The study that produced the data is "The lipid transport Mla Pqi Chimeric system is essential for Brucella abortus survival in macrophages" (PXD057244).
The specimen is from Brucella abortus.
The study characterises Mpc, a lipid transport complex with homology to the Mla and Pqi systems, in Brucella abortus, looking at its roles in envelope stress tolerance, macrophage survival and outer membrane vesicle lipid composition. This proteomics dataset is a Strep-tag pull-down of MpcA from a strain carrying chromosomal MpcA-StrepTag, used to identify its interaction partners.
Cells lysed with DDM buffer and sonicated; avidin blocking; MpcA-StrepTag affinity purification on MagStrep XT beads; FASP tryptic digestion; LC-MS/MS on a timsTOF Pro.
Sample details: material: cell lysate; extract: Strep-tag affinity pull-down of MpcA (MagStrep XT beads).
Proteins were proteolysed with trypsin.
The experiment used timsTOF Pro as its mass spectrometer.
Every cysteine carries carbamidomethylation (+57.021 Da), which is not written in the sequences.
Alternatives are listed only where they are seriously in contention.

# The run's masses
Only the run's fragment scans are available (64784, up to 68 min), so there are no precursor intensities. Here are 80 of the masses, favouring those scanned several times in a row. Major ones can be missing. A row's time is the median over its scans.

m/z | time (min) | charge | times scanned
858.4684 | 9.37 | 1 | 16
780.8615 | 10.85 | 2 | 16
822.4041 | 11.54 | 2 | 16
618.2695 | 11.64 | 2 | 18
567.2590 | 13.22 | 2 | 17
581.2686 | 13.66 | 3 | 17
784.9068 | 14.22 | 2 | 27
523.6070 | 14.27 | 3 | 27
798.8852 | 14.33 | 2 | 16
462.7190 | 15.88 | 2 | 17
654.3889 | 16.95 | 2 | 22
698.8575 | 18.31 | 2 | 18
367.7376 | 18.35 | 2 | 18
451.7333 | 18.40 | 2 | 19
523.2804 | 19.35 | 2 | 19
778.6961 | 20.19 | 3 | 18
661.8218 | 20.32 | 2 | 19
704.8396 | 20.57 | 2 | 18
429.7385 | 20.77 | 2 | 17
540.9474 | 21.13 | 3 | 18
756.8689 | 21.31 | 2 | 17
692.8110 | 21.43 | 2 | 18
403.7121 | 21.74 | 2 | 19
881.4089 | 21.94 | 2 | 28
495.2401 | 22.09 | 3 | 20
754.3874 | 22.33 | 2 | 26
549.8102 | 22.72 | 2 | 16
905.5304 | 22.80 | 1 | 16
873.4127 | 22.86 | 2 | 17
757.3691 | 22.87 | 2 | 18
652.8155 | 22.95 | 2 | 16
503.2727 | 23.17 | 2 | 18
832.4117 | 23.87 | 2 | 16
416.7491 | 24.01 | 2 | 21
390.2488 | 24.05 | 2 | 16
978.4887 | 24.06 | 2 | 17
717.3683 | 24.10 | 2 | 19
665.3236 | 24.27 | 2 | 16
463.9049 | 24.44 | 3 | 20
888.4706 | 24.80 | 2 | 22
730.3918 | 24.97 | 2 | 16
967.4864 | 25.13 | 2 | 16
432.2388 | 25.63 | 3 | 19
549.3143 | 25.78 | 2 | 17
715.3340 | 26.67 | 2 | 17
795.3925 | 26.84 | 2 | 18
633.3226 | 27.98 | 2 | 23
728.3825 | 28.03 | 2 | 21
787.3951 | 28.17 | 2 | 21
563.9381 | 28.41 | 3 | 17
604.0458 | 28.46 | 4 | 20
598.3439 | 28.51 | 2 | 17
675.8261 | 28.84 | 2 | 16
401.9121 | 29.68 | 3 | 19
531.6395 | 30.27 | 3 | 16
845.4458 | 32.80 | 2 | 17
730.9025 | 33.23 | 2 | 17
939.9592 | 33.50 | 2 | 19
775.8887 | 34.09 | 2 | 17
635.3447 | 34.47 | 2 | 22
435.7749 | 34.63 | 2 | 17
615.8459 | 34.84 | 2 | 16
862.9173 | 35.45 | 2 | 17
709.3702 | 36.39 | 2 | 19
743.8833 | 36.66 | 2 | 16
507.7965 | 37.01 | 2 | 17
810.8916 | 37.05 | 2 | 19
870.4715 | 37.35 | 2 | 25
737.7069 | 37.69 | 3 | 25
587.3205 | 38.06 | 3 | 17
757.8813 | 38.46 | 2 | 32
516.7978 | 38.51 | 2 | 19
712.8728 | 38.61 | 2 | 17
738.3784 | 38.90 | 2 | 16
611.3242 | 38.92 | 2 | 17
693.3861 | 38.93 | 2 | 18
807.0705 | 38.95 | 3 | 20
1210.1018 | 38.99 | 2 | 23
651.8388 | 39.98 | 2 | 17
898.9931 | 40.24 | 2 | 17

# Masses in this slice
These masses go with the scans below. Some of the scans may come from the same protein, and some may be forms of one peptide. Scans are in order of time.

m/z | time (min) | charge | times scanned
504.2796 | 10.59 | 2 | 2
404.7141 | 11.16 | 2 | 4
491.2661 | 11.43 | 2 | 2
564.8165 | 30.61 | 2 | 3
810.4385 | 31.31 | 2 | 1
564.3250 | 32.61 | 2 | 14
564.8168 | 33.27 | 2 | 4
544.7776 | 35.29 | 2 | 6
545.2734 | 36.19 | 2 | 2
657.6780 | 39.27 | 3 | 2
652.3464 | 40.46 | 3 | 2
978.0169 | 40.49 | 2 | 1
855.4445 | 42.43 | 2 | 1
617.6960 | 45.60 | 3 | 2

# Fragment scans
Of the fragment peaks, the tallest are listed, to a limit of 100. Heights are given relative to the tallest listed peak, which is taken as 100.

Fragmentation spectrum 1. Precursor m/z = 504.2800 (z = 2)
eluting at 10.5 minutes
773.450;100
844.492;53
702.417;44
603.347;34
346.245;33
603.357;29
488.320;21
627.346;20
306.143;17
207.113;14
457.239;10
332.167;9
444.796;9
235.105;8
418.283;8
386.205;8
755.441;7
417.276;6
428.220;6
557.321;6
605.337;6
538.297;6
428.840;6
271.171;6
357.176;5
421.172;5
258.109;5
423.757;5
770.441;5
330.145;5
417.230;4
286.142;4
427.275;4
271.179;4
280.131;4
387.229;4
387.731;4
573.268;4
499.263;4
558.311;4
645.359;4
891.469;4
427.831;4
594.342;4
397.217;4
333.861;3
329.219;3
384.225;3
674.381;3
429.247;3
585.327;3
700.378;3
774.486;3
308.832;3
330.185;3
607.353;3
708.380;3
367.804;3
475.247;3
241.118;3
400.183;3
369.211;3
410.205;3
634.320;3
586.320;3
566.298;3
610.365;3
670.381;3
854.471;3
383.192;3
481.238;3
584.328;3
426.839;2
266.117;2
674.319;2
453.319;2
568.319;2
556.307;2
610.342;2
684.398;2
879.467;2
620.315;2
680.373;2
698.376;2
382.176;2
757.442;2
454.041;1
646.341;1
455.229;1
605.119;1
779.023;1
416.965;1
Assignment: YAAVDAAKAK [high, 99%]
Explained peaks: 773.450 y8, 844.492 y9, 702.417 y7, 603.347 y6, 346.245 y3, 488.320 y5, 306.143 b3, 207.113 a2, 235.105 b2, 386.205 int. DAAK, 755.441 y8-18, 417.276 y4, 357.176 int. AAVD, 258.109 int. DAA, 286.142 int. AVD, 271.179 int. AAK, 387.229 y8^2, 387.731 y8^2 iso1, 573.268 b6-18, 329.219 y3-17, 585.327 y6-18, 586.320 y6-17, 684.398 y7-18

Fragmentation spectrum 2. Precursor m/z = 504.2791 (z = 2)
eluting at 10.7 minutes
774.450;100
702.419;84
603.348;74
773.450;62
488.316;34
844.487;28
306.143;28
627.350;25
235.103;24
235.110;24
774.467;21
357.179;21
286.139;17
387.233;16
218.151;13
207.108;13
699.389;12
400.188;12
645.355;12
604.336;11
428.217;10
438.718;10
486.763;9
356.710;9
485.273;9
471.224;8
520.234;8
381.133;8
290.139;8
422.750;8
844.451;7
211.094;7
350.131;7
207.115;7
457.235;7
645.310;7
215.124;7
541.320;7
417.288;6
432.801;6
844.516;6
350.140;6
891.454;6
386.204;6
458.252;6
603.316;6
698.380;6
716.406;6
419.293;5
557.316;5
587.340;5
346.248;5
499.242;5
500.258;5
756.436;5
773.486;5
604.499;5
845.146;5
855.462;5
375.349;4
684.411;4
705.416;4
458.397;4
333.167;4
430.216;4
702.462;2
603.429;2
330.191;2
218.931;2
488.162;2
The same precursor as scan 1 and at about the same time. Recurring here: scan 1's b3, y3, y5, y6, y7, y8, y8^2 and y9.
Assignment: YAAVDAAKAK [high, 99%]
Explained peaks: 702.419 y7, 603.348 y6, 773.450 y8, 488.316 y5, 844.487 y9, 306.143 b3, 235.110 b2, 357.179 int. AAVD, 286.139 int. AVD, 387.233 y8^2, 218.151 y2, 520.234 b5, 422.750 y9^2, 207.115 a2, 417.288 y4, 386.204 int. DAAK, 346.248 y3, 756.436 y8-17, 684.411 y7-18

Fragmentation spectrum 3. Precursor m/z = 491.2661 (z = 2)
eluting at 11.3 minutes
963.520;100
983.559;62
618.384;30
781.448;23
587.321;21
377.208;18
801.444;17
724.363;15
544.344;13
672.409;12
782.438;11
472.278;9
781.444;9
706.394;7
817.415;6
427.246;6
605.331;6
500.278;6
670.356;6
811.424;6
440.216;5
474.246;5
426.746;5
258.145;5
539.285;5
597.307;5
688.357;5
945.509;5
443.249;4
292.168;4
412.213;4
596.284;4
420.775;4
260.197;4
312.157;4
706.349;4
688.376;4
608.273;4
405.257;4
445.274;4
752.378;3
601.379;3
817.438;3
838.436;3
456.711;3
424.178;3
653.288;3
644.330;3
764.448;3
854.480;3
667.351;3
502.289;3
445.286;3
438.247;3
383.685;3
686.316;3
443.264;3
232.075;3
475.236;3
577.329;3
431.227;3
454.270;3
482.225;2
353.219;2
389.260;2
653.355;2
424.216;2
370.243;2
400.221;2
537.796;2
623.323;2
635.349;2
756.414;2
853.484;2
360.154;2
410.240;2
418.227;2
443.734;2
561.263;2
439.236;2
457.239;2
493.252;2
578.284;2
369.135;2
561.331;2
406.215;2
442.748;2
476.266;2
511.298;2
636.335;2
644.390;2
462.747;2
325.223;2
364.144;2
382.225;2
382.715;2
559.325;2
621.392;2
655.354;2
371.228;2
Assignment: EAYKITEK [high, 98%]
Explained peaks: 618.384 y5, 587.321 b5-18, 377.208 y3, 472.278 y4-18, 781.444 y6, 817.415 b7-18, 605.331 b5, 426.746 y7^2, 258.145 y2-18, 418.227 y7-17^2, 382.225 y6-18^2, 382.715 y6-17^2

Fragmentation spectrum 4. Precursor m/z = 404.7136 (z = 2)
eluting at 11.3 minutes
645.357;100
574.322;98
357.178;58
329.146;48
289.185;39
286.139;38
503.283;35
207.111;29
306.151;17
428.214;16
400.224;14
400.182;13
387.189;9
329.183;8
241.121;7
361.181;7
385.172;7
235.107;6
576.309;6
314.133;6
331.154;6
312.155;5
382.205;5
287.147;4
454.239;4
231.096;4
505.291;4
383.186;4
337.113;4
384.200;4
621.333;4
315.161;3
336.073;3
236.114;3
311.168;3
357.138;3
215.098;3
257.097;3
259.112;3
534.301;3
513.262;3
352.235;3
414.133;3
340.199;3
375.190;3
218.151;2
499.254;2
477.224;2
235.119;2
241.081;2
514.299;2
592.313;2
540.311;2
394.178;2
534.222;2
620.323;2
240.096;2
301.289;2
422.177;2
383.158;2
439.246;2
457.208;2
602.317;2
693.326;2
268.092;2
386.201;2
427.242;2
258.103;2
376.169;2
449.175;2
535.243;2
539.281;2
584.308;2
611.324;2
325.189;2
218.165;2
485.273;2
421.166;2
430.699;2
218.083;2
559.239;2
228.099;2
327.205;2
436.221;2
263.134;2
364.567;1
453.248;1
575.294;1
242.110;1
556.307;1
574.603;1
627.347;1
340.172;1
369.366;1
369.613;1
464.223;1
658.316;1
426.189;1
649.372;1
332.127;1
Compared with scan 2, this peptide measures about 199.13 Da lighter. Shared peaks include scan 2's b2 and y2. Moved by the same mass: scan 2's y5 to 289.185 (y3 here), y7 to 503.283 (y5 here), y8 to 574.322 (y6 here), y9 to 645.357 (y7 here).
Assignment: YAAVDAAK [high, 99%]
Explained peaks: 645.357 y7, 574.322 y6, 357.178 int. AAVD, 289.185 y3, 286.139 int. AVD, 503.283 y5, 207.111 a2, 387.189 y4-17, 235.107 b2, 218.151 y2, 386.201 y4-18, 485.273 y5-18, 556.307 y6-18, 627.347 y7-18

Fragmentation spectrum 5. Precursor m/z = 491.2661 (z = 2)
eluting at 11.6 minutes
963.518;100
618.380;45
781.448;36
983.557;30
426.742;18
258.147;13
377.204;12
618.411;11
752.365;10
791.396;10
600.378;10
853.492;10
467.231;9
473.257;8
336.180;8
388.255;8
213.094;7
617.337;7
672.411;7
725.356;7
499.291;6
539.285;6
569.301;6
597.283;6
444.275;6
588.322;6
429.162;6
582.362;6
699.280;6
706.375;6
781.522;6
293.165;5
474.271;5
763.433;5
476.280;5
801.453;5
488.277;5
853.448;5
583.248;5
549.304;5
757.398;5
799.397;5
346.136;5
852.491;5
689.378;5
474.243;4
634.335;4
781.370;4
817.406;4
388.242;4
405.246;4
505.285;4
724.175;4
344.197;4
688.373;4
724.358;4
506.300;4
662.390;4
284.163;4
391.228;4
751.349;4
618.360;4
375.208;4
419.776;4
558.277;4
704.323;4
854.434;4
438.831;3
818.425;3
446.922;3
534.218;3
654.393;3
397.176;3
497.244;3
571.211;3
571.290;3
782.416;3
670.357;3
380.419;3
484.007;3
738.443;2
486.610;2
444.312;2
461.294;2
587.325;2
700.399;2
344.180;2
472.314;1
The same precursor as scan 3 and at about the same time. Shared peaks include scan 3's y3, y5, y6 and y7^2.
Assignment: EAYKITEK [high, 99%]
Explained peaks: 618.380 y5, 781.448 y6, 426.742 y7^2, 258.147 y2-18, 377.204 y3, 600.378 y5-18, 473.257 y4-17, 706.375 b6, 763.433 y6-18, 346.136 b3-18, 852.491 y7, 474.243 b4-18, 817.406 b7-18, 688.373 b6-18, 506.300 int. YKIT, 391.228 y6^2, 587.325 b5-18, 344.180 int. ITE

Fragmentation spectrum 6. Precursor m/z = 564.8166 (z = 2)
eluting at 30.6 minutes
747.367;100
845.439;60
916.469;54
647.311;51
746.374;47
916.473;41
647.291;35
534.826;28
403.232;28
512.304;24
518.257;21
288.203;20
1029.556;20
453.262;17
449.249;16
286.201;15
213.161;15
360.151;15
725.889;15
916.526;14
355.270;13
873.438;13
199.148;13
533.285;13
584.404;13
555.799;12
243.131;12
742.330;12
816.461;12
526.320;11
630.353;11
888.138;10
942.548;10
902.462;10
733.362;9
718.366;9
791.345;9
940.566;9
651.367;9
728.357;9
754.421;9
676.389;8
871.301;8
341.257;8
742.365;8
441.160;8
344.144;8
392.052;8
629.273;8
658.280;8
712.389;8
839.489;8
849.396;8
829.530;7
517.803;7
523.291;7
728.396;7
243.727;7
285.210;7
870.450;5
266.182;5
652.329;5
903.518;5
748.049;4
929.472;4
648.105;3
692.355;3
Assignment: VLAVVEN(deam)DLR [high, 99%]
Explained peaks: 845.439 y7, 746.374 y6, 916.473 y8, 647.291 y5, 403.232 y3, 518.257 y4, 288.203 y2, 1029.556 y9, 213.161 b2, 728.357 y6-18, 344.144 int. VEN(deam), 266.182 b3-18

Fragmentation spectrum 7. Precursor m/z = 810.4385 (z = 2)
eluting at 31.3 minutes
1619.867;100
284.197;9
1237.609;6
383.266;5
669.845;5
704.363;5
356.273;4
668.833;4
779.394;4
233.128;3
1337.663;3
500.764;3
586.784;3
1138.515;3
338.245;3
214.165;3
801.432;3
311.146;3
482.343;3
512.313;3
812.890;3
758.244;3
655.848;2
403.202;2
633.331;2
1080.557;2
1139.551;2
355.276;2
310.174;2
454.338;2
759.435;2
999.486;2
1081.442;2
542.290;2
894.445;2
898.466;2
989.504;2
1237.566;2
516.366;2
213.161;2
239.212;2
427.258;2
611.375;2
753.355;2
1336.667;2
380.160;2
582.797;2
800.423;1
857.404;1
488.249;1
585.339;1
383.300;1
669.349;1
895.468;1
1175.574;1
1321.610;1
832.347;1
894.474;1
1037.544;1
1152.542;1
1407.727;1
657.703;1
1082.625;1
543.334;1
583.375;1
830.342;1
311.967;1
Relative to scan 6, this peptide measures about 491.24 Da heavier. The peaks in common include that scan's b2. Moved by the same mass: that scan's y3 to 894.474 (y7 here), y5 to 1138.515 (y9 here), y6 to 1237.609 (y10 here), y7 to 1336.667 (y11 here), y8 to 1407.727 (y12 here).
Assignment: VLAVVEN(deam)DLREAYK [fairly high, 90%]
Explained peaks: 1619.867 p, 284.197 b3, 1237.609 y10, 383.266 b4, 704.363 y12^2, 668.833 y11^2, 1138.515 y9, 801.432 p-18^2, 655.848 b12^2, 310.174 y2, 213.161 b2, 611.375 b6, 1336.667 y11, 894.474 y7, 1407.727 y12

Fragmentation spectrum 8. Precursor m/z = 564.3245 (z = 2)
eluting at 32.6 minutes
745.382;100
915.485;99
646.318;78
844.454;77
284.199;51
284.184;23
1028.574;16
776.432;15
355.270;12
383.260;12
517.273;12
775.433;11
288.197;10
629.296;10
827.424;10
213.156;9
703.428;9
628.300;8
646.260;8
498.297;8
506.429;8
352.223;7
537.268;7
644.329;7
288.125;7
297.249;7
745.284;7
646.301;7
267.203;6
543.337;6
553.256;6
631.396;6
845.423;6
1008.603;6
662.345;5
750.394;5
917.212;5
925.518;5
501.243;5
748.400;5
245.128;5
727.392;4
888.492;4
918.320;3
Compared with scan 6, the neutral mass is about 0.98 Da lighter. Recurring here: scan 6's b2. Shifted by that mass: that scan's y4 to 517.273, y5 to 646.318, y6 to 745.382, y7 to 844.454, y8 to 915.485.
Assignment: VLAVVENDLR [high, 99%]
Explained peaks: 745.382 y6, 915.485 y8, 646.318 y5, 844.454 y7, 284.199 b3, 1028.574 y9, 355.270 a4, 383.260 b4, 517.273 y4, 629.296 y5-17, 827.424 y7-17, 213.156 b2, 628.300 y5-18

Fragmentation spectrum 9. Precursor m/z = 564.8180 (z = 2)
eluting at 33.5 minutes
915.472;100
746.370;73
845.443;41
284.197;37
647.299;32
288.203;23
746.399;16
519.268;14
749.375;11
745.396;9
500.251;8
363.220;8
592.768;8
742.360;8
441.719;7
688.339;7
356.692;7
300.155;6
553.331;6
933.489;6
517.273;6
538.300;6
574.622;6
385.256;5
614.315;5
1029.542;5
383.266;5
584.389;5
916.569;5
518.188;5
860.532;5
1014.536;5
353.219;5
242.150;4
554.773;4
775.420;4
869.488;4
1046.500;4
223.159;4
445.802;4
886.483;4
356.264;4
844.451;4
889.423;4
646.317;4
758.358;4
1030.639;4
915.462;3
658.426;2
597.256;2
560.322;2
Assignment: VLAVVEN(deam)DLR [very low, 35%]
Explained peaks: 746.370 y6, 845.443 y7, 284.197 b3, 647.299 y5, 288.203 y2, 500.251 y4-18, 383.266 b4

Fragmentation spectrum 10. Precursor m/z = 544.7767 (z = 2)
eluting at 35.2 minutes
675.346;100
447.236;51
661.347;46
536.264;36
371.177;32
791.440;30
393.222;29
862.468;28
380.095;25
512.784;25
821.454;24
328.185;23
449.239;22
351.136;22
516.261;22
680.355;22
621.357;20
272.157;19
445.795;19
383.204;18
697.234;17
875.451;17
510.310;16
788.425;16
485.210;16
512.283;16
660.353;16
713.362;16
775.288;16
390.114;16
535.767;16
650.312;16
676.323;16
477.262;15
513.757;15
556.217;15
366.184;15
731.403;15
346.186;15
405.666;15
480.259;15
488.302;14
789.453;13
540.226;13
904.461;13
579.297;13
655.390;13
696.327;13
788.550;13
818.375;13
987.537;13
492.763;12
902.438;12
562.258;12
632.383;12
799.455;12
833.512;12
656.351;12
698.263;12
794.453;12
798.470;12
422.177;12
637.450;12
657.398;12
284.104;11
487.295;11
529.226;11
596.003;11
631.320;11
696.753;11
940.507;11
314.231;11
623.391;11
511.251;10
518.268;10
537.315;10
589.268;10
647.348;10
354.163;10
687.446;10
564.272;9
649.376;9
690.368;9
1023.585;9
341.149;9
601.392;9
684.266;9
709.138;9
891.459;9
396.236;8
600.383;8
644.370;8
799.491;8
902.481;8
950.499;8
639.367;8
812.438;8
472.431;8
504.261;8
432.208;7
Assignment: WNILDTGNR [high, 99%]
Explained peaks: 675.346 y6, 447.236 y4, 536.264 p-17^2, 788.425 y7, 535.767 p-18^2, 346.186 y3, 562.258 y5, 284.104 b2-17, 902.481 y8

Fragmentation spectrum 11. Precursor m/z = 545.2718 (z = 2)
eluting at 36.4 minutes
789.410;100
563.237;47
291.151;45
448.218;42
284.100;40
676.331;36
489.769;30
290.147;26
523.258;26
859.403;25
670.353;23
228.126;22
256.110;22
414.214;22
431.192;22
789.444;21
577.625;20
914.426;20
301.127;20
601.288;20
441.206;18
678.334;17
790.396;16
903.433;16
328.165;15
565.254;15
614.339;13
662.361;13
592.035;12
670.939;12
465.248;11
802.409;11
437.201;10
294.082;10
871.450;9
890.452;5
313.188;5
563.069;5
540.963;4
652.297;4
Relative to scan 10, this peptide measures about 0.99 Da heavier. Shifted by that mass: scan 10's y4 to 448.218, y5 to 563.237, y6 to 676.331, y7 to 789.410.
Assignment: WNILDTGN(deam)R [fairly high, 90%]
Explained peaks: 789.410 y7, 563.237 y5, 448.218 y4, 284.100 b2-17, 676.331 y6, 290.147 y2, 414.214 b3, 431.192 y4-17, 301.127 b2

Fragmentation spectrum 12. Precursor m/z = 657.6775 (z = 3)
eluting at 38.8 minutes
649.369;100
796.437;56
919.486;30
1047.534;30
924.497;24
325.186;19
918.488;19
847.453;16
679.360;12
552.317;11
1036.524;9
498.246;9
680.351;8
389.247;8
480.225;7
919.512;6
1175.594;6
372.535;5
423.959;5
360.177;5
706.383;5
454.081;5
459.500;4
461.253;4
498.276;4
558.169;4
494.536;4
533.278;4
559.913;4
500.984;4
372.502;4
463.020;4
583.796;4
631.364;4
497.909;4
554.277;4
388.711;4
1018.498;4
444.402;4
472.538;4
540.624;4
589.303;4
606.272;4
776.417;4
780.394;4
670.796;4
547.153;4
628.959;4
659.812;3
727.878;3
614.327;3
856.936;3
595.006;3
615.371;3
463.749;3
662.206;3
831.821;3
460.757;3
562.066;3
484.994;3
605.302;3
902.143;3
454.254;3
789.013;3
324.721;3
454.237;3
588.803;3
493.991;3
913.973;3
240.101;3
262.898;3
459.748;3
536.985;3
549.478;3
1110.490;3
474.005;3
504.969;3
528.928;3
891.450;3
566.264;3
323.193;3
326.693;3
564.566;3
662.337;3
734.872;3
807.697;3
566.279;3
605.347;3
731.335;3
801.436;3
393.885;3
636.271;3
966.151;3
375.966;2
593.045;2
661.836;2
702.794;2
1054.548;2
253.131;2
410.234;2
Assignment: AIHPM(ox)LPAAEQFPYTIR [high, 99%]
Explained peaks: 649.369 y5, 796.437 y6, 1047.534 b10, 924.497 y7, 325.186 y5^2, 918.488 b9, 847.453 b8, 679.360 b6, 552.317 y4, 1036.524 y8-17, 389.247 y3, 1175.594 b11, 631.364 y5-18, 554.277 y9-17^2, 388.711 b7^2, 589.303 y10-18^2, 776.417 b7, 454.237 y7-17^2, 459.748 b9^2, 662.337 b12^2 iso1, 566.279 b5, 661.836 b12^2

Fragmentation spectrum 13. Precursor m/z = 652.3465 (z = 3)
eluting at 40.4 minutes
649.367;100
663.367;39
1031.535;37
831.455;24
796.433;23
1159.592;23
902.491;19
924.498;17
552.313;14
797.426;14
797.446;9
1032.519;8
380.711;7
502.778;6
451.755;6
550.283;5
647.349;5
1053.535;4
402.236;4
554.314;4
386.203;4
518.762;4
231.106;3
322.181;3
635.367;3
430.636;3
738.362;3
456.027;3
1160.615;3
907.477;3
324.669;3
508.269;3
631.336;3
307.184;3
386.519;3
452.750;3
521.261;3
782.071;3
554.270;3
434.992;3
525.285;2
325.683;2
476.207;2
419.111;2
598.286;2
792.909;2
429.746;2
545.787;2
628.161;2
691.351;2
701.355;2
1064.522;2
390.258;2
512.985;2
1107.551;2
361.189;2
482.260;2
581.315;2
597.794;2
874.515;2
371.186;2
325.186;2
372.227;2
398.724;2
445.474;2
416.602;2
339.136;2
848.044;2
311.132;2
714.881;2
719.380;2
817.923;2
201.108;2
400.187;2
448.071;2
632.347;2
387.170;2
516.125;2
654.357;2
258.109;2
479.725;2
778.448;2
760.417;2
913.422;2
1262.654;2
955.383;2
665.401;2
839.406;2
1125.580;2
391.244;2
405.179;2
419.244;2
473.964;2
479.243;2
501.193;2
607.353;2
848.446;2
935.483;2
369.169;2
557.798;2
Compared with scan 12, this peptide measures about 15.99 Da lighter. Shared peaks include that scan's y4, y5, y5^2, y6 and y7. Shifted by that mass, divided by the ion's charge: that scan's b5 to 550.283, b6 to 663.367, b7 to 760.417, b7^2 to 380.711, b8 to 831.455.
Assignment: AIHPMLPAAEQFPYTIR [high, 99%]
Explained peaks: 649.367 y5, 663.367 b6, 1031.535 b10, 831.455 b8, 796.433 y6, 1159.592 b11, 902.491 b9, 924.498 y7, 552.313 y4, 380.711 b7^2, 451.755 b9^2, 550.283 b5, 1053.535 y8, 518.762 y8-17^2, 635.367 a6, 907.477 y7-17, 554.270 y9-17^2, 1107.551 y9-17, 581.315 int. PMLPAA, 325.186 y5^2, 372.227 y3-17, 398.724 y6^2, 632.347 y5-17, 258.109 int. EQ, 760.417 b7, 391.244 a4, 405.179 int. EQF, 419.244 b4, 479.243 int. IHPM

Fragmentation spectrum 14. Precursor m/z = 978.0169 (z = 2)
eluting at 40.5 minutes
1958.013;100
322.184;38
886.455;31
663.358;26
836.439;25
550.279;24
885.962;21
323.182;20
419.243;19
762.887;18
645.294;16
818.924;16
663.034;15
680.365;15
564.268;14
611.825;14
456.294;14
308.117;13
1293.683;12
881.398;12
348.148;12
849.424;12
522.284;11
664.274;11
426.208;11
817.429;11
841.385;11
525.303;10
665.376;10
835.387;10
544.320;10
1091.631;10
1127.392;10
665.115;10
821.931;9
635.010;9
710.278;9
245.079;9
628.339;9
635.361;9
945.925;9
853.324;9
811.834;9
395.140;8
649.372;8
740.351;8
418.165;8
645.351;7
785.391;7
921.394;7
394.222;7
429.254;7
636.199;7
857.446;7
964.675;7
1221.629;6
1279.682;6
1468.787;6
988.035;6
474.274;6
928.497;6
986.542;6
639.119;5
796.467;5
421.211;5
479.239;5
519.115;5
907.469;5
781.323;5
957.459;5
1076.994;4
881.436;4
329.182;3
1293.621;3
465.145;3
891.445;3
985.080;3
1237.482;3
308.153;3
The same neutral mass as scan 13, in a different charge state and at about the same time. Shared peaks include scan 13's b4, b5, b6 and y5.
Assignment: AIHPMLPAAEQFPYTIR [fairly high, 90%]
Explained peaks: 322.184 b3, 663.358 b6, 550.279 b5, 885.962 y15^2, 419.243 b4, 817.429 y14^2, 649.372 y5, 645.351 b6-18, 907.469 y7-17

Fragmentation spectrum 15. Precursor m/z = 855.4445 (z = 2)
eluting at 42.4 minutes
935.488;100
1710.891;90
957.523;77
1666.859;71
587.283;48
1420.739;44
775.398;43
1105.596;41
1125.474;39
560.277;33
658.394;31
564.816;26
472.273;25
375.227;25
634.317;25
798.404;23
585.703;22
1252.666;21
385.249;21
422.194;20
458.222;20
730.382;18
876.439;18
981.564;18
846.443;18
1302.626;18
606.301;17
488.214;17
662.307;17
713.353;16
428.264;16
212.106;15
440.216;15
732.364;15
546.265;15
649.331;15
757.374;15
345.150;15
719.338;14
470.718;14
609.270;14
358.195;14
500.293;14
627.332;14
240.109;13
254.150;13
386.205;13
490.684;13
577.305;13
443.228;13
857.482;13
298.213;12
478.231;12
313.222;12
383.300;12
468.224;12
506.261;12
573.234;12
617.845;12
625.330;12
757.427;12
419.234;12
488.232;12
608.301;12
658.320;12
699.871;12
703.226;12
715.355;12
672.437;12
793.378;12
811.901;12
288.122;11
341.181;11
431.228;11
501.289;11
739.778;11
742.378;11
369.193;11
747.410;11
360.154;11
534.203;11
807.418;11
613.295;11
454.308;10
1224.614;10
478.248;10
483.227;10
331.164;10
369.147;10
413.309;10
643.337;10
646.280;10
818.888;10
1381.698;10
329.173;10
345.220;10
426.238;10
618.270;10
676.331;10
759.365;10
Assignment: VAGTEFGITSLQMDIK [high, 99%]
Explained peaks: 935.488 y8, 587.283 b6-18, 775.398 b8, 1105.596 y10, 375.227 y3, 634.317 y5, 1252.666 y11, 458.222 b5, 730.382 y6-17, 876.439 b9, 846.443 p-18^2, 488.214 int. LQMD, 662.307 b7, 440.216 b5-18, 757.374 b8-18, 358.195 y3-17, 506.261 y4, 747.410 y6, 1381.698 y12

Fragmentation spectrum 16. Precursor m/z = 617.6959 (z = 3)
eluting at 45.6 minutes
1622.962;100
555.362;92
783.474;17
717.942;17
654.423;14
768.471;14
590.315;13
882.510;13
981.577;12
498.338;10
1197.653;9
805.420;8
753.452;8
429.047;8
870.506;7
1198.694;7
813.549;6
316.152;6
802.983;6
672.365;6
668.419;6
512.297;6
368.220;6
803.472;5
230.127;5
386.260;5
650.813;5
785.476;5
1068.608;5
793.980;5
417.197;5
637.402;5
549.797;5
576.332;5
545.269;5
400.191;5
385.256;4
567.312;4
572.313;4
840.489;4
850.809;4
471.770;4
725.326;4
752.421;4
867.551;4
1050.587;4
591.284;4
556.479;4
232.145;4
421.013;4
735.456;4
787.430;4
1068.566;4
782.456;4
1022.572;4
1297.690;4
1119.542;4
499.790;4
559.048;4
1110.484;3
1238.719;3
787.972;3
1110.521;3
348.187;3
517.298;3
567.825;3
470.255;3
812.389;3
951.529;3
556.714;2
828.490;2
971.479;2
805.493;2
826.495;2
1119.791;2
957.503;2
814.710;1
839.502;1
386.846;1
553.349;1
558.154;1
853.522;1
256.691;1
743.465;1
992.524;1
Assignment: DLSTVRPIVSEVGILPR [high, 99%]
Explained peaks: 1622.962 y15, 555.362 y5, 783.474 y7, 717.942 y13^2, 654.423 y6, 768.471 y14^2, 590.315 b11-18^2, 882.510 b8, 981.577 b9, 498.338 y4, 1197.653 b11, 870.506 y8, 316.152 b3, 802.983 y15-18^2, 672.365 b6, 668.419 y12^2, 803.472 y15-17^2, 1068.608 b10, 417.197 b4, 637.402 y6-17, 385.256 y3, 1050.587 b10-18

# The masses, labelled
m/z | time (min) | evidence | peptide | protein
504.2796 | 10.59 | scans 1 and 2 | YAAVDAAKAK | pnp
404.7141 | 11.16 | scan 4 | YAAVDAAK | pnp
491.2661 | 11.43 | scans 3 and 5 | EAYKITEK | pnp
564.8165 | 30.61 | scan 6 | VLAVVEN(deam)DLR | pnp
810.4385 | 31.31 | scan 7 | VLAVVEN(deam)DLREAYK | pnp
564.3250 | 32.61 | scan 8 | VLAVVENDLR | pnp
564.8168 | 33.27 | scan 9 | VLAVVEN(deam)DLR (only a guess) | pnp, if the peptide is right
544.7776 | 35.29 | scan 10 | WNILDTGNR | pnp
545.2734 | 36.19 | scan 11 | WNILDTGN(deam)R | pnp
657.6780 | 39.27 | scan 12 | AIHPM(ox)LPAAEQFPYTIR | pnp
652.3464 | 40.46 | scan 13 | AIHPMLPAAEQFPYTIR | pnp
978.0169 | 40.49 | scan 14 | AIHPMLPAAEQFPYTIR | pnp
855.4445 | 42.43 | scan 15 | VAGTEFGITSLQMDIK | pnp
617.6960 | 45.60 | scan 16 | DLSTVRPIVSEVGILPR | pnp

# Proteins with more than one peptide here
- Scans 1, 2, 3, 4, 5, 6, 7, 8, 10, 11, 12, 13, 14, 15 and 16: 9 peptides of Polyribonucleotide nucleotidyltransferase (pnp, Q57A96). These scans cover residues 245-262, 266-275, 309-317, 322-338, 412-428 and 497-512 of its 714 residues. Scan 9 may belong here too.